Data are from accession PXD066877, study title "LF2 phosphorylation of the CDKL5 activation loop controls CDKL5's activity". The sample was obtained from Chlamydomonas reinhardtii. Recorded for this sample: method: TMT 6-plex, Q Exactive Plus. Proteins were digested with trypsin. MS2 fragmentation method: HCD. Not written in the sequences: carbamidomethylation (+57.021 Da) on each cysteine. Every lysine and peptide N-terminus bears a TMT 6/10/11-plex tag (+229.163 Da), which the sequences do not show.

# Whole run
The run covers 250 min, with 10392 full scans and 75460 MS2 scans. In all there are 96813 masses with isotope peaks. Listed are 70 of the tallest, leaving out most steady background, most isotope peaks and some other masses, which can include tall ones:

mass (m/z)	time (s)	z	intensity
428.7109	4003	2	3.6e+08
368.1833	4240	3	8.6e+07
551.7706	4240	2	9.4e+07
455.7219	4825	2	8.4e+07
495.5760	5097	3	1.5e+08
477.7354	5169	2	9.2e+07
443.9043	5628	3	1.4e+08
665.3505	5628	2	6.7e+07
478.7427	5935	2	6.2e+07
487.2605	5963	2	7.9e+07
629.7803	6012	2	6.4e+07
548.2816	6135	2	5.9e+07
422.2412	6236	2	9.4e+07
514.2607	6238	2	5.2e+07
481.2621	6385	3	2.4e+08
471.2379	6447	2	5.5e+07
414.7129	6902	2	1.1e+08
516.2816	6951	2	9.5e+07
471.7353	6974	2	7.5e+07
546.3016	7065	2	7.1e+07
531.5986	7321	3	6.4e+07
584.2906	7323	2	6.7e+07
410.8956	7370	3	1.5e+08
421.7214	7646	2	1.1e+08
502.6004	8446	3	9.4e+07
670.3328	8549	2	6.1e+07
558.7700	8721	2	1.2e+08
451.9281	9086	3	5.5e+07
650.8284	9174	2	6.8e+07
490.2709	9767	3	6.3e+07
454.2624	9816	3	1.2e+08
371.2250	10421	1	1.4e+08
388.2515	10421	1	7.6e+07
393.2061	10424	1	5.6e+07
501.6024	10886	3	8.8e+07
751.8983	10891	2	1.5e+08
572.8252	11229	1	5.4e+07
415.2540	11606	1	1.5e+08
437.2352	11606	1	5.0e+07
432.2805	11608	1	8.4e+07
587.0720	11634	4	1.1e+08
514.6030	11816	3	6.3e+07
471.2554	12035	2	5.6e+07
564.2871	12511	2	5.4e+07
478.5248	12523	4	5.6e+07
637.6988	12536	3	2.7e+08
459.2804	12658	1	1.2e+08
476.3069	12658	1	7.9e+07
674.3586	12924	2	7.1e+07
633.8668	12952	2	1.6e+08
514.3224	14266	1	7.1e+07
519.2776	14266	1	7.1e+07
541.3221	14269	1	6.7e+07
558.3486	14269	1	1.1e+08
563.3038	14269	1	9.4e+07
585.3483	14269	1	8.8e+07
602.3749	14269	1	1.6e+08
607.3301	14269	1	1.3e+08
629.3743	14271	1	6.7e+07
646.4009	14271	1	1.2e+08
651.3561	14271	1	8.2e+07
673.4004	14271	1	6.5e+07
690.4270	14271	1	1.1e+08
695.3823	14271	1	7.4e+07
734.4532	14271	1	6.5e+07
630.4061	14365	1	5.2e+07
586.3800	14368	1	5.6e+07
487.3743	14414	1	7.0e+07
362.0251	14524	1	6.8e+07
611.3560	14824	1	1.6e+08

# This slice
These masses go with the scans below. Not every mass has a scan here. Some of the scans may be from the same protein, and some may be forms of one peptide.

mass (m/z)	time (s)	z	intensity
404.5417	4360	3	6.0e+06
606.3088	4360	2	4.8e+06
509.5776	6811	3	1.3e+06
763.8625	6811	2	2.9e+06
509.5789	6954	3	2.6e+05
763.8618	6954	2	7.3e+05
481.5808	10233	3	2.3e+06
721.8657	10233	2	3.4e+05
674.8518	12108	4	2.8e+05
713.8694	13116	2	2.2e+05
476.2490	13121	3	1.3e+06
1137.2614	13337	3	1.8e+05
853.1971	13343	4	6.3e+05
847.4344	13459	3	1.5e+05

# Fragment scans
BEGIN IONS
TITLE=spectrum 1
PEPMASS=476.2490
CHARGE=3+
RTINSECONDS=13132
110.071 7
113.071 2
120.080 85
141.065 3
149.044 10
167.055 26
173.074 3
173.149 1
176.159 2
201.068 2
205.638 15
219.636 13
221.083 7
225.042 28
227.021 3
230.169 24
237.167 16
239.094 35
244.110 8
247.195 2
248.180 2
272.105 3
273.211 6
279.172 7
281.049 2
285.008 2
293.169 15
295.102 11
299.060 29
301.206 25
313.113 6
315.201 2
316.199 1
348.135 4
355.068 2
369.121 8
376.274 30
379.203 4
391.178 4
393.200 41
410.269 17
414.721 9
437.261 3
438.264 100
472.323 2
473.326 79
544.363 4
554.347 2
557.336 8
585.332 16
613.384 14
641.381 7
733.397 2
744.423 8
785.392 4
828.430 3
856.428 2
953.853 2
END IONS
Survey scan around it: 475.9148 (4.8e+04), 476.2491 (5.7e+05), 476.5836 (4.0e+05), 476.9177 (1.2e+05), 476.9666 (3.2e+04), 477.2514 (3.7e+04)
Explained peaks: imm. H = 110.071 | imm. F = 120.080 | b2++ = 219.636 | whole tag = 230.169 | y2++ = 237.167 | a1 = 273.211 | b3++ = 293.169 | b1 = 301.206 | y1 = 376.274 | b5-H3PO4++ = 393.200 | a2 = 410.269 | b2 = 438.264 | y2 = 473.326 | y3 = 544.363 | a3 = 557.336 | b3 = 585.332 | y4-H3PO4 = 613.384 | y5-H3PO4 = 744.423 | b5-H3PO4 = 785.392 | b6-H3PO4 = 856.428
Sequence: AHFMS(+79.97)APK
P(correct): 99%
Source protein: Uncharacterized protein (CHLRE_06g292700v5, A8JFM9)

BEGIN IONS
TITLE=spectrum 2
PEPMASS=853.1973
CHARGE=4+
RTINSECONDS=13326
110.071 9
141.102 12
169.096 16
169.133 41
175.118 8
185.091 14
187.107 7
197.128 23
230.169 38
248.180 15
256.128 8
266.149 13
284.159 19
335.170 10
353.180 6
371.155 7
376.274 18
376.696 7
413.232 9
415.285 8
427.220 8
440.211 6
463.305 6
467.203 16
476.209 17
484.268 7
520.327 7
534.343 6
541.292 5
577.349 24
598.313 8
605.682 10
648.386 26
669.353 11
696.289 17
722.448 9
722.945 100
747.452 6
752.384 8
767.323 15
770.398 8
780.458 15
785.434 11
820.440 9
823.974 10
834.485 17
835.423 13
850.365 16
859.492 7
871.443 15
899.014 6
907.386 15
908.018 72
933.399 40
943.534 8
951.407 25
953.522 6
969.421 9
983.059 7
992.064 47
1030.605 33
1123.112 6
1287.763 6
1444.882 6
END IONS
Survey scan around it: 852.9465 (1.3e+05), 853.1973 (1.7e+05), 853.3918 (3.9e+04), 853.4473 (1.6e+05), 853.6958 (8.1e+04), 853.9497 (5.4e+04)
Explained peaks: int PA-CO = 141.102 | int PA = 169.096 | int PV-CO = 169.133 | int SP = 185.091 | int VS = 187.107 | int PV = 197.128 | whole tag = 230.169 | int SPA = 256.128 | int PAP = 266.149 | int PVS = 284.159 | int SPAP = 353.180 | int PASN(+0.98) = 371.155 | y1 = 376.274 | b3-H3PO4 = 413.232 | int GK = 415.285 | y2 = 463.305 | b4-H3PO4 = 484.268 | y3 = 520.327 | b5-H3PO4 = 541.292 | y4 = 577.349 | b6-H3PO4 = 598.313 | y15+++ = 605.682 | y5 = 648.386 | b7-H3PO4 = 669.353 | b6 = 696.289 | y11++ = 722.945 | y6 = 747.452 | b7 = 767.323 | b8-H3PO4 = 770.398 | y12++ = 780.458 | int PASN(+0.98)GK = 785.434 | y13++ = 823.974 | y7 = 834.485 | b8-H2O = 850.365 | y14++ = 859.492 | b9-H3PO4 = 871.443 | y15-H2O++ = 899.014 | y15++ = 908.018 | y16++ = 943.534 | b9-H2O = 951.407 | b9 = 969.421 | y17-H2O++ = 983.059 | y17++ = 992.064 | y9 = 1030.605 | y11 = 1444.882
Sequence: GGS(+79.97)AGGATTPVSSSPAPASN(+0.98)GKPVSVAGGSK with an M+1 precursor
P(correct): 90%
Source protein: EML-like second beta-propeller domain-containing protein (CHLRE_06g303400v5, A0A2K3DR49)

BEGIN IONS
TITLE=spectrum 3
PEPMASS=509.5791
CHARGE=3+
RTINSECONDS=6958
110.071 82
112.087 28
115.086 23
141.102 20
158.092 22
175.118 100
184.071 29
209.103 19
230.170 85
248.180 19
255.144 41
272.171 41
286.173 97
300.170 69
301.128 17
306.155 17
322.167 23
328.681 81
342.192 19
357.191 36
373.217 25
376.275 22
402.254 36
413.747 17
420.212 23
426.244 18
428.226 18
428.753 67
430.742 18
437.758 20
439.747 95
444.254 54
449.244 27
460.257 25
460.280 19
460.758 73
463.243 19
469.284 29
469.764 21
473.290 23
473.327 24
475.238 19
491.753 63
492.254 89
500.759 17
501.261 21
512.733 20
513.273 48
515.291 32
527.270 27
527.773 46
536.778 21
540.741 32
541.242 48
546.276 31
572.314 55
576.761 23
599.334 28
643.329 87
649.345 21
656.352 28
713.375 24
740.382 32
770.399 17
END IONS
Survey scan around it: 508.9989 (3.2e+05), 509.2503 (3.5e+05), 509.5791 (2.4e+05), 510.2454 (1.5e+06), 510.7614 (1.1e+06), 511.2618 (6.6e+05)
Explained peaks: imm. R-NH3 = 112.087 | y1-NH3 = 158.092 | y1 = 175.118 | whole tag = 230.170 | y2-NH3 = 255.144 | y2 = 272.171 | y3 = 373.217 | b2 = 402.254 | y4-H2O = 426.244 | y4 = 444.254 | b3 = 473.290 | y5 = 515.291 | y6 = 572.314 | b5-H3PO4 = 599.334 | b6-H3PO4 = 656.352 | b7-H3PO4 = 713.375 | b8-H3PO4 = 770.399
Sequence: TAAS(+79.97)GGGGSGAATPR
P(correct): 99%
Source protein: EML-like second beta-propeller domain-containing protein (CHLRE_06g303400v5, A0A2K3DR49)

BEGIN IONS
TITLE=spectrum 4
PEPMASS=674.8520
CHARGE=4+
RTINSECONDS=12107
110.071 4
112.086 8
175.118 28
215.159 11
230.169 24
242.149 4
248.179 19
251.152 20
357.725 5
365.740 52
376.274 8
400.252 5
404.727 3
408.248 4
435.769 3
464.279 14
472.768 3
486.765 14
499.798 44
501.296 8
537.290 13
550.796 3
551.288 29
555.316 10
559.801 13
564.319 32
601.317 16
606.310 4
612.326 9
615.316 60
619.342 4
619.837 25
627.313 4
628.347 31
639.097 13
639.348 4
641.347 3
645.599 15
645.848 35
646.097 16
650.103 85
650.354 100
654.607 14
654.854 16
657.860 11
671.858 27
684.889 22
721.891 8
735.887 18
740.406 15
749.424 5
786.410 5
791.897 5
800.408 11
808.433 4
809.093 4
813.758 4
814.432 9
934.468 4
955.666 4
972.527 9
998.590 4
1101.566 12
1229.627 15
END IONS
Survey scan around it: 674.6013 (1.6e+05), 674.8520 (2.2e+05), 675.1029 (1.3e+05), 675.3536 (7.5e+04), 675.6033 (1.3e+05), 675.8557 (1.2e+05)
Explained peaks: imm. R-NH3 = 112.086 | y1 = 175.118 | whole tag = 230.169 | b2-H2O++ = 242.149 | b2++ = 251.152 | y4++ = 365.740 | y5-H3PO4++ = 400.252 | y6-H3PO4++ = 435.769 | y7-H3PO4++ = 464.279 | b6++ = 486.765 | y8-H3PO4++ = 499.798 | b2 = 501.296 | b7++ = 551.288 | y9-H3PO4++ = 564.319 | b8-H2O++ = 606.310 | b3-NH3 = 612.326 | b8++ = 615.316 | y10-H3PO4++ = 628.347 | p-H3PO4++++ = 650.103 | p-H3PO4++++ isotope = 650.354 | b9++ = 671.858 | y11-H3PO4++ = 684.889 | b10++ = 735.887 | b11-NH3++ = 791.897 | b11++ = 800.408 | b15-H3PO4++ = 934.468 | b6 = 972.527 | y8-H3PO4 = 998.590 | b7 = 1101.566 | b8 = 1229.627
Sequence: RDQLTEEQLQEAGAS(+79.97)PTKR with an M+1 precursor
P(correct): 99%
Source protein: EML-like second beta-propeller domain-containing protein (CHLRE_06g303400v5, A0A2K3DR49)

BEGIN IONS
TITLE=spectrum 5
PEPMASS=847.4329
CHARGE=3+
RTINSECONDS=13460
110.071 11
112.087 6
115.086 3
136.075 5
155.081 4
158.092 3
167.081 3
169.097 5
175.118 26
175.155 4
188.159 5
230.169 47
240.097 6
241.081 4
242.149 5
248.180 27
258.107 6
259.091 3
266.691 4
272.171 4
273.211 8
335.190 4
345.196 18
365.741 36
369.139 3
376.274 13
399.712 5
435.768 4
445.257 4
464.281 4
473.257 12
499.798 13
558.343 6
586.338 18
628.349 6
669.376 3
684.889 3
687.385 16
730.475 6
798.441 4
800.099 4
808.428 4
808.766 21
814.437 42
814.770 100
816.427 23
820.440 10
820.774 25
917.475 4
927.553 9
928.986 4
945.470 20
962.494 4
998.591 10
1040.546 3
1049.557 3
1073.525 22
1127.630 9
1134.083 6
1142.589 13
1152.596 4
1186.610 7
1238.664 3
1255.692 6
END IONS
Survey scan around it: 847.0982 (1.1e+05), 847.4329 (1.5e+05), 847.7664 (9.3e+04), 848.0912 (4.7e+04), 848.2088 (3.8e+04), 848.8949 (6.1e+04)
Explained peaks: imm. R-NH3 = 112.087 | y1-NH3 = 158.092 | y1 = 175.118 | whole tag = 230.169 | int EQ-H2O = 240.097 | int EE-H2O = 241.081 | int QL = 242.149 | int EQ = 258.107 | int EE = 259.091 | y2++ = 266.691 | b1 = 345.196 | y4++ = 365.741 | y6-H3PO4++ = 435.768 | a2 = 445.257 | y7-H3PO4++ = 464.281 | b2 = 473.257 | y8-H3PO4++ = 499.798 | a3 = 558.343 | b3 = 586.338 | y10-H3PO4++ = 628.349 | b4-H2O = 669.376 | y11-H3PO4++ = 684.889 | b4 = 687.385 | y4 = 730.475 | p-H3PO4+++ = 814.437 | p-H3PO4+++ isotope = 814.770 | b5 = 816.427 | a6 = 917.475 | y7-H3PO4 = 927.553 | b6 = 945.470 | y8-H3PO4 = 998.591 | b7 = 1073.525 | y9-H3PO4 = 1127.630 | b8 = 1186.610 | y10-H3PO4 = 1255.692
Sequence: DQLTEEQLQEAGAS(+79.97)PTKR with an M+1 precursor
P(correct): 99%
Source protein: EML-like second beta-propeller domain-containing protein (CHLRE_06g303400v5, A0A2K3DR49)

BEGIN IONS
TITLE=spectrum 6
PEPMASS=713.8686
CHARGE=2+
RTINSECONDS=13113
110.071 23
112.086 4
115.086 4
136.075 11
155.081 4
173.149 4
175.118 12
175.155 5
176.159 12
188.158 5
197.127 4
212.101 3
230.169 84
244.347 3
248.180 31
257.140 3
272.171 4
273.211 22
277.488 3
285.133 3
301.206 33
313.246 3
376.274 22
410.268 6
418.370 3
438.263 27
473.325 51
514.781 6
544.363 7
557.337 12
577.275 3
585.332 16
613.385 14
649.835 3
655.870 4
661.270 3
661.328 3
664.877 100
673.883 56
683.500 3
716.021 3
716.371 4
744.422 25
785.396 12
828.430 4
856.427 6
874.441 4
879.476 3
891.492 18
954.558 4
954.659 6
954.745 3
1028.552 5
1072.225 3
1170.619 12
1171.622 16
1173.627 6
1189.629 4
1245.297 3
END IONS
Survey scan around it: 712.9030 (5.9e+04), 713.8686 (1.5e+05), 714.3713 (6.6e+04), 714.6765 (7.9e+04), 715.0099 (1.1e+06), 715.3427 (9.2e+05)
Same neutral mass as scan 1, at another charge and at about the same time. Shared peaks include scan 1's b1, b2, b3, y1, y2 and y3.
Explained peaks: imm. H = 110.071 | whole tag = 230.169 | int HF-CO = 257.140 | a1 = 273.211 | int HF = 285.133 | b1 = 301.206 | y1 = 376.274 | a2 = 410.268 | b2 = 438.263 | y2 = 473.325 | y7-H3PO4++ = 514.781 | y3 = 544.363 | a3 = 557.337 | b3 = 585.332 | y4-H3PO4 = 613.385 | p-H3PO4++ = 664.877 | b4 = 716.371 | y5-H3PO4 = 744.422 | b5-H3PO4 = 785.396 | b6-H3PO4 = 856.427 | y6-H3PO4 = 891.492 | y7-H3PO4 = 1028.552
Sequence: AHFMS(+79.97)APK
P(correct): 99%
Source protein: Uncharacterized protein (CHLRE_06g292700v5, A8JFM9)

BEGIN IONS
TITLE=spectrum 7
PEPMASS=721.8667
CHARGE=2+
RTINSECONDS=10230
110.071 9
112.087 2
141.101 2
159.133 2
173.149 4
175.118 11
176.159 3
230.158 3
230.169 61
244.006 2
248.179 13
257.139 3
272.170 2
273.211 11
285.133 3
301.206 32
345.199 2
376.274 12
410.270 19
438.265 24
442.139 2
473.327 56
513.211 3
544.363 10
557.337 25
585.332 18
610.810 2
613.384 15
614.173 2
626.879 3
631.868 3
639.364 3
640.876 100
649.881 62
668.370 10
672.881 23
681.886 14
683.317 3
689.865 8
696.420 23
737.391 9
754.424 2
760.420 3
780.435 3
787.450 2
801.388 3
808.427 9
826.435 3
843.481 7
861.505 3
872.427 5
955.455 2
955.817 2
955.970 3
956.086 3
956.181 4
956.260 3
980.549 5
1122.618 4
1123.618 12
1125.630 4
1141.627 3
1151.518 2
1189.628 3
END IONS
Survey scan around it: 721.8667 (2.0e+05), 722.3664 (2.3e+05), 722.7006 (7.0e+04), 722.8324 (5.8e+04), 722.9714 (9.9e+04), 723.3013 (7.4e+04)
Relative to scan 1, this peptide measures about 15.99 Da heavier. The peaks in common include scan 1's b1, b2, b3, y1, y2 and y3.
Explained peaks: imm. H = 110.071 | whole tag = 230.169 | a1 = 273.211 | b1 = 301.206 | y1 = 376.274 | a2 = 410.270 | b2 = 438.265 | y2 = 473.327 | y3 = 544.363 | a3 = 557.337 | b3 = 585.332 | y4-H3PO4 = 613.384 | b4-CH4SO = 668.370 | p-H3PO4++ = 672.881 | p-CH4SO++ = 689.865 | y5-H3PO4 = 760.420 | b5-H3PO4 = 801.388 | b6-H3PO4 = 872.427
Sequence: AHFM(+15.99)S(+79.97)APK
P(correct): 99%
Source protein: Uncharacterized protein (CHLRE_06g292700v5, A8JFM9)

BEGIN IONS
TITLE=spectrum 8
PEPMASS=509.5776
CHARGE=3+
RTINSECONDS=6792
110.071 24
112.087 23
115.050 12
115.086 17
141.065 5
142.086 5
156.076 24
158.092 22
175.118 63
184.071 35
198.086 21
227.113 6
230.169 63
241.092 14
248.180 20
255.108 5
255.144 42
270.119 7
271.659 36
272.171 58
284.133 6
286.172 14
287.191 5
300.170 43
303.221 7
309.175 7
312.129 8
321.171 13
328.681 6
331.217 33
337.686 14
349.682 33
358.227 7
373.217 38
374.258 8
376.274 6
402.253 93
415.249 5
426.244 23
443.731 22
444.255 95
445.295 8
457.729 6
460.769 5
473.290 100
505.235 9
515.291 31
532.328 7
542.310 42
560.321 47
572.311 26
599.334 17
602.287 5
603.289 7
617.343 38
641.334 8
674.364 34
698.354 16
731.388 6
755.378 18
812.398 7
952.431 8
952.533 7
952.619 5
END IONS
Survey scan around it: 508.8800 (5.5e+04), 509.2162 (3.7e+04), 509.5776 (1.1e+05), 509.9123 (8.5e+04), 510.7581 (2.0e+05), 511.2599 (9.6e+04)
Same precursor as scan 3, but 3 min earlier. A modification may sit on another residue here, which would move the fragments between the two sites. Recurring here: scan 3's b2, b3, y1, y2, y3, y4, y5 and y6.
Explained peaks: imm. R-NH3 = 112.087 | int GG = 115.050 | y1-NH3 = 158.092 | y1 = 175.118 | whole tag = 230.169 | y2-NH3 = 255.144 | y2 = 272.171 | a1 = 303.221 | y7-H3PO4++ = 321.171 | b1 = 331.217 | y8-H3PO4++ = 349.682 | y3 = 373.217 | a2 = 374.258 | b2 = 402.253 | y4-H2O = 426.244 | y4 = 444.255 | a3 = 445.295 | b3 = 473.290 | y5 = 515.291 | a4 = 532.328 | b4-H2O = 542.310 | b4 = 560.321 | y6 = 572.311 | b5-H2O = 599.334 | b5 = 617.343 | y7-H3PO4 = 641.334 | b6 = 674.364 | y8-H3PO4 = 698.354 | b7 = 731.388 | y9-H3PO4 = 755.378 | y10-H3PO4 = 812.398
Sequence: TAASGGGGS(+79.97)GAATPR
P(correct): 99%
Source protein: EML-like second beta-propeller domain-containing protein (CHLRE_06g303400v5, A0A2K3DR49)

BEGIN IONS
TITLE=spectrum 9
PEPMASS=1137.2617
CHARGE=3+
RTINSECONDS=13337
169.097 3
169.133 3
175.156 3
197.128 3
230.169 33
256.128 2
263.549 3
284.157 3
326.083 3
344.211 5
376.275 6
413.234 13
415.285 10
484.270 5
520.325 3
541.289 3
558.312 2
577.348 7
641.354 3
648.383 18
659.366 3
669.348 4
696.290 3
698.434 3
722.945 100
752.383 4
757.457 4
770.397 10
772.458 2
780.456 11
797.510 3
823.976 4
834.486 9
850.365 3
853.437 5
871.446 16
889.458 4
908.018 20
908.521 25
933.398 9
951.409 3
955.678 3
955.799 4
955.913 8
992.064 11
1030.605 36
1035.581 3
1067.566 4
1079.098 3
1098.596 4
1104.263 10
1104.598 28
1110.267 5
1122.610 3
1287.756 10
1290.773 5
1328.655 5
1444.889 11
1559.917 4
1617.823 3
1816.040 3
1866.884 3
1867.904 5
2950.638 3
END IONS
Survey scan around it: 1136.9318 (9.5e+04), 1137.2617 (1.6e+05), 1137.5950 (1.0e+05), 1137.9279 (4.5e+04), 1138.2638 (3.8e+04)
Explained peaks: int PA = 169.097 | int PV-CO = 169.133 | int PV = 197.128 | whole tag = 230.169 | int SPA = 256.128 | int PVS = 284.157 | b2 = 344.211 | y1 = 376.275 | b3-H2O = 413.234 | int GK = 415.285 | b4-H2O = 484.270 | y3 = 520.325 | b5-H2O = 541.289 | y4 = 577.348 | y5 = 648.383 | b7-H2O = 669.348 | y11++ = 722.945 | b8-H2O = 770.397 | y12++ = 780.456 | y13++ = 823.976 | y7 = 834.486 | b9-H2O = 871.446 | b9 = 889.458 | y15++ = 908.018 | y15++ isotope = 908.521 | y17++ = 992.064 | y9 = 1030.605 | y18++ = 1035.581 | b11-H2O = 1067.566 | y19++ = 1079.098 | p-H3PO4+++ = 1104.263 | p-H3PO4+++ isotope = 1104.598 | b14-H3PO4 = 1328.655 | y11 = 1444.889 | y12 = 1559.917 | b20-H3PO4 = 1866.884
Sequence: GGSAGGATTPVS(+79.97)SSPAPASN(+0.98)GKPVSVAGGSK with an M+1 precursor
P(correct): 90%
Source protein: EML-like second beta-propeller domain-containing protein (CHLRE_06g303400v5, A0A2K3DR49)

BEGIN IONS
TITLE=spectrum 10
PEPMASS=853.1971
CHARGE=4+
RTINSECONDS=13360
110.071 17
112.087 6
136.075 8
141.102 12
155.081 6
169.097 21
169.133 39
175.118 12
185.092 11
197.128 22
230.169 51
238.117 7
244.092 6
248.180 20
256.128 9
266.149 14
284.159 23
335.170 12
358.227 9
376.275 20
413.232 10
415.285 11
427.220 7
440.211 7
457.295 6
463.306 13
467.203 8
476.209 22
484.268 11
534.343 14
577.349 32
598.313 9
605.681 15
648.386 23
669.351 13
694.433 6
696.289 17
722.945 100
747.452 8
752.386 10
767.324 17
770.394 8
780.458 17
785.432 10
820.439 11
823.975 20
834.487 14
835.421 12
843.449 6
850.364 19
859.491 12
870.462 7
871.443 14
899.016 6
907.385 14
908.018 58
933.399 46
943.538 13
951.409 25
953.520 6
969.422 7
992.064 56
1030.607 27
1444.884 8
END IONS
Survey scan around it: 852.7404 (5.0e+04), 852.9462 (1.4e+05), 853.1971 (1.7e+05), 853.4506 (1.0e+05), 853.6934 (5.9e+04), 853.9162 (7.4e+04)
Explained peaks: int PA-CO = 141.102 | int PA = 169.097 | int PV-CO = 169.133 | int SP = 185.092 | int PV = 197.128 | whole tag = 230.169 | int SPA-H2O = 238.117 | int SPA = 256.128 | int PAP = 266.149 | int PVS = 284.159 | y1 = 376.275 | b3-H3PO4 = 413.232 | int GK = 415.285 | y2 = 463.306 | b4-H3PO4 = 484.268 | y4 = 577.349 | b6-H3PO4 = 598.313 | y15+++ = 605.681 | y5 = 648.386 | b7-H3PO4 = 669.351 | y10++ = 694.433 | b6 = 696.289 | y11++ = 722.945 | y6 = 747.452 | b7 = 767.324 | b8-H3PO4 = 770.394 | y12++ = 780.458 | int PASN(+0.98)GK = 785.432 | y13++ = 823.975 | y7 = 834.487 | b8-H2O = 850.364 | y14++ = 859.491 | b9-H3PO4 = 871.443 | y15-H2O++ = 899.016 | y15++ = 908.018 | y16++ = 943.538 | b9-H2O = 951.409 | b9 = 969.422 | y17++ = 992.064 | y9 = 1030.607 | y11 = 1444.884
Sequence: GGS(+79.97)AGGATTPVSSSPAPASN(+0.98)GKPVSVAGGSK with an M+1 precursor
P(correct): 90%
Source protein: EML-like second beta-propeller domain-containing protein (CHLRE_06g303400v5, A0A2K3DR49)

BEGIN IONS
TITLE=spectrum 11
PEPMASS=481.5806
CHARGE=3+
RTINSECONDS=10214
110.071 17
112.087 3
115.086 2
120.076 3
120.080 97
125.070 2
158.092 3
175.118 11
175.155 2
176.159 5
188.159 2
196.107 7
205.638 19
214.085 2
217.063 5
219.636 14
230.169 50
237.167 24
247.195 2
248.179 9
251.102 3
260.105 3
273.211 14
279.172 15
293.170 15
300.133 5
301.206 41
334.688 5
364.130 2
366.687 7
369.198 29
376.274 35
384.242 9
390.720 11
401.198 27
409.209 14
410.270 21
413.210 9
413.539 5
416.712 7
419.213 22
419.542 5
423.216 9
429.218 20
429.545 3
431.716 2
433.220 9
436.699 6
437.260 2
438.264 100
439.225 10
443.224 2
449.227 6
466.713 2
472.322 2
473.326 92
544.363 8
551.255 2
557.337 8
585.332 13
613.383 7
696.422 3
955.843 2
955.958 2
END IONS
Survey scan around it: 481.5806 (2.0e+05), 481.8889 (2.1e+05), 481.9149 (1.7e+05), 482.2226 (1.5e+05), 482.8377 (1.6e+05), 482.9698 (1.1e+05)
The same neutral mass as scan 7, at another charge and at about the same time. Shared peaks include that scan's b1, b2, b3, y1, y2 and y3.
Explained peaks: imm. H = 110.071 | imm. F = 120.080 | b2++ = 219.636 | whole tag = 230.169 | y2++ = 237.167 | a1 = 273.211 | b3++ = 293.170 | b1 = 301.206 | b4++ = 366.687 | y1 = 376.274 | b5-H3PO4++ = 401.198 | a2 = 410.270 | b2 = 438.264 | y2 = 473.326 | y3 = 544.363 | a3 = 557.337 | b3 = 585.332 | y4-H3PO4 = 613.383
Sequence: AHFM(+15.99)S(+79.97)APK
P(correct): 99%
Source protein: Uncharacterized protein (CHLRE_06g292700v5, A8JFM9)

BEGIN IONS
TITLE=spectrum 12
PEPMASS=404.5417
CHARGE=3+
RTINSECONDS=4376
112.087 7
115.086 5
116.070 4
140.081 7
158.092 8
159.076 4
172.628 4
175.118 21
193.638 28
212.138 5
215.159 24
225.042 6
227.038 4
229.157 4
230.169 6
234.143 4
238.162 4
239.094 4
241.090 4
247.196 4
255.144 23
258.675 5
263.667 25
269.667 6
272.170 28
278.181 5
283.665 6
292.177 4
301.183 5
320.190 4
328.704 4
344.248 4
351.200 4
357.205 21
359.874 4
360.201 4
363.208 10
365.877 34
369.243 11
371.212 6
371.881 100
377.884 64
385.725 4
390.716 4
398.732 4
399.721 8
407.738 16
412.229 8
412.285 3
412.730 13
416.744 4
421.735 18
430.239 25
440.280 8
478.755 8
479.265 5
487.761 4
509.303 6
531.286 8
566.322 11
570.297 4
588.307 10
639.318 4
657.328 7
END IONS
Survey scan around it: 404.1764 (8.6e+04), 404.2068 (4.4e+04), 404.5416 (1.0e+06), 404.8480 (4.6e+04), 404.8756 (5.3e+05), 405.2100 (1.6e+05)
Explained peaks: imm. R-NH3 = 112.087 | y1-NH3 = 158.092 | int GT = 159.076 | y1 = 175.118 | b1++ = 193.638 | b2++ = 229.157 | whole tag = 230.169 | y2-NH3 = 255.144 | b3-H3PO4++ = 263.667 | y2 = 272.170 | b4-H3PO4++ = 292.177 | b6-H3PO4++ = 371.212 | p-H3PO4+++ = 371.881 | y4-H2O = 412.229 | b7-H3PO4++ = 421.735 | y4 = 430.239 | b2-NH3 = 440.280 | y5 = 531.286 | y6-H2O = 570.297 | y6 = 588.307 | y7-H3PO4 = 657.328
Sequence: RAS(+79.97)GTGTPR
P(correct): 99%
Source protein: EML-like second beta-propeller domain-containing protein (CHLRE_06g303400v5, A0A2K3DR49)

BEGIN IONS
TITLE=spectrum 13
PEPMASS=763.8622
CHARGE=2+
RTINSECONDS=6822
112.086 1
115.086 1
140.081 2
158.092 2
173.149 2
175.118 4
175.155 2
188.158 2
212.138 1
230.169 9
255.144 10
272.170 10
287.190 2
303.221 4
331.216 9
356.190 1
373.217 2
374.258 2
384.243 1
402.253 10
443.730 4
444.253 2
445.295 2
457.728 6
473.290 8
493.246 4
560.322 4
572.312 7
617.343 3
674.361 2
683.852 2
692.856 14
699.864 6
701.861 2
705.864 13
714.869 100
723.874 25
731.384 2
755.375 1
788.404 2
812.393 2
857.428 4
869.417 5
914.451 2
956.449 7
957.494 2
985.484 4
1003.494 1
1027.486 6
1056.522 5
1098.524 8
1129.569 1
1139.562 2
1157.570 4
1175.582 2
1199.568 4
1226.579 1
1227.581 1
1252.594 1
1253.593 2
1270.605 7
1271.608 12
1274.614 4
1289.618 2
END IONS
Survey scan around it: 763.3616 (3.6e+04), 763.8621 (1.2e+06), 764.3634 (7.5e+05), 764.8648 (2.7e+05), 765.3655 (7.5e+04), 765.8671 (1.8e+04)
The same neutral mass as scan 8, in a different charge state and at about the same time. Recurring here: that scan's b5, b6, b7, y1, y2, y3, y4 and y6.
Explained peaks: imm. R-NH3 = 112.086 | y1-NH3 = 158.092 | y1 = 175.118 | whole tag = 230.169 | y2-NH3 = 255.144 | y2 = 272.170 | a1 = 303.221 | b1 = 331.216 | y3-NH3 = 356.190 | y3 = 373.217 | a2 = 374.258 | b2-H2O = 384.243 | b2 = 402.253 | y4 = 444.253 | a3 = 445.295 | b3 = 473.290 | b4 = 560.322 | y6 = 572.312 | b5 = 617.343 | b6 = 674.361 | p-H3PO4++ = 714.869 | b7 = 731.384 | y9-H3PO4 = 755.375 | b8 = 788.404 | y10-H3PO4 = 812.393 | b9-H3PO4 = 857.428 | y11-H3PO4 = 869.417 | b10-H3PO4 = 914.451 | y12-H3PO4 = 956.449 | b11-H3PO4 = 985.484 | y13-H3PO4 = 1027.486 | b12-H3PO4 = 1056.522 | y14-H3PO4 = 1098.524 | b13-H3PO4 = 1157.570
Sequence: TAASGGGGS(+79.97)GAATPR
P(correct): 99%
Source protein: EML-like second beta-propeller domain-containing protein (CHLRE_06g303400v5, A0A2K3DR49)

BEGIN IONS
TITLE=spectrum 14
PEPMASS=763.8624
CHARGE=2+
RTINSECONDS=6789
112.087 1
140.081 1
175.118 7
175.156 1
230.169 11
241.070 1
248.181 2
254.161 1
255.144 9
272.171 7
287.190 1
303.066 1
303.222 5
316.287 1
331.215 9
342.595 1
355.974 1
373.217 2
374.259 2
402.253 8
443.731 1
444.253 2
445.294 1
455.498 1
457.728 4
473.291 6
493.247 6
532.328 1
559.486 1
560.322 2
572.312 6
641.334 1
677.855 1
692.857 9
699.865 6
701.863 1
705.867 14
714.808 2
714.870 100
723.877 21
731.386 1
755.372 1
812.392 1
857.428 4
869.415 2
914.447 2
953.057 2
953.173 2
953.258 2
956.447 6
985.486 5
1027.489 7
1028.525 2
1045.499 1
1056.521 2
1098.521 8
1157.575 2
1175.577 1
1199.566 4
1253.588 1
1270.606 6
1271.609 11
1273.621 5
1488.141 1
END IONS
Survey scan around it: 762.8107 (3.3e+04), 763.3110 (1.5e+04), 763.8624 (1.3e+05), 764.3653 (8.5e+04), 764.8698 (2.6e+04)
Same precursor as scan 13. Shared peaks include scan 13's b3, b4, b7, y1, y2, y3, y4 and y6.
Explained peaks: imm. R-NH3 = 112.087 | y1 = 175.118 | whole tag = 230.169 | y2-H2O = 254.161 | y2-NH3 = 255.144 | y2 = 272.171 | a1 = 303.222 | b1 = 331.215 | y3 = 373.217 | a2 = 374.259 | b2 = 402.253 | y4 = 444.253 | a3 = 445.294 | b3 = 473.291 | a4 = 532.328 | b4 = 560.322 | y6 = 572.312 | y7-H3PO4 = 641.334 | p-H3PO4++ = 714.870 | b7 = 731.386 | y9-H3PO4 = 755.372 | y10-H3PO4 = 812.392 | b9-H3PO4 = 857.428 | y11-H3PO4 = 869.415 | b10-H3PO4 = 914.447 | y12-H3PO4 = 956.447 | b11-H3PO4 = 985.486 | y13-H3PO4 = 1027.489 | b12-H3PO4 = 1056.521 | y14-H3PO4 = 1098.521 | b13-H3PO4 = 1157.575
Sequence: TAASGGGGS(+79.97)GAATPR
P(correct): 99%
Source protein: EML-like second beta-propeller domain-containing protein (CHLRE_06g303400v5, A0A2K3DR49)

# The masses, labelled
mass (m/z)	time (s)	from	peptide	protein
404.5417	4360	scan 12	RAS(+79.97)GTGTPR	EML-like second beta-propeller domain-containing protein (A0A2K3DR49)
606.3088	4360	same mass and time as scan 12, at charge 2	RAS(+79.97)GTGTPR	EML-like second beta-propeller domain-containing protein (A0A2K3DR49)
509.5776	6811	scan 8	TAASGGGGS(+79.97)GAATPR	EML-like second beta-propeller domain-containing protein (A0A2K3DR49)
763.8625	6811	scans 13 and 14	TAASGGGGS(+79.97)GAATPR	EML-like second beta-propeller domain-containing protein (A0A2K3DR49)
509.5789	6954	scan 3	TAAS(+79.97)GGGGSGAATPR	EML-like second beta-propeller domain-containing protein (A0A2K3DR49)
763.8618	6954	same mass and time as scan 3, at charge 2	TAAS(+79.97)GGGGSGAATPR	EML-like second beta-propeller domain-containing protein (A0A2K3DR49)
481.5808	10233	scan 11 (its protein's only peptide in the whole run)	AHFM(+15.99)S(+79.97)APK	Uncharacterized protein (A8JFM9) (rests on one peptide)
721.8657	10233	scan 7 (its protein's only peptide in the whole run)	AHFM(+15.99)S(+79.97)APK	Uncharacterized protein (A8JFM9) (rests on one peptide)
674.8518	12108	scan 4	RDQLTEEQLQEAGAS(+79.97)PTKR with an M+1 precursor	EML-like second beta-propeller domain-containing protein (A0A2K3DR49)
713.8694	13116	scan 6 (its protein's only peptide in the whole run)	AHFMS(+79.97)APK	Uncharacterized protein (A8JFM9) (rests on one peptide)
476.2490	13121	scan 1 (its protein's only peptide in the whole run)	AHFMS(+79.97)APK	Uncharacterized protein (A8JFM9) (rests on one peptide)
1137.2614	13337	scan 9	GGSAGGATTPVS(+79.97)SSPAPASN(+0.98)GKPVSVAGGSK with an M+1 precursor	EML-like second beta-propeller domain-containing protein (A0A2K3DR49)
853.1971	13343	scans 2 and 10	GGS(+79.97)AGGATTPVSSSPAPASN(+0.98)GKPVSVAGGSK with an M+1 precursor	EML-like second beta-propeller domain-containing protein (A0A2K3DR49)
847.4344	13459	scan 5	DQLTEEQLQEAGAS(+79.97)PTKR with an M+1 precursor	EML-like second beta-propeller domain-containing protein (A0A2K3DR49)

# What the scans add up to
- Scans 2, 3, 4, 5, 8, 9, 10, 12, 13 and 14: 5 peptides of EML-like second beta-propeller domain-containing protein (CHLRE_06g303400v5, A0A2K3DR49). These scans cover residues 1561-1579, 1585-1624 and 1675-1689 of its 1749 residues.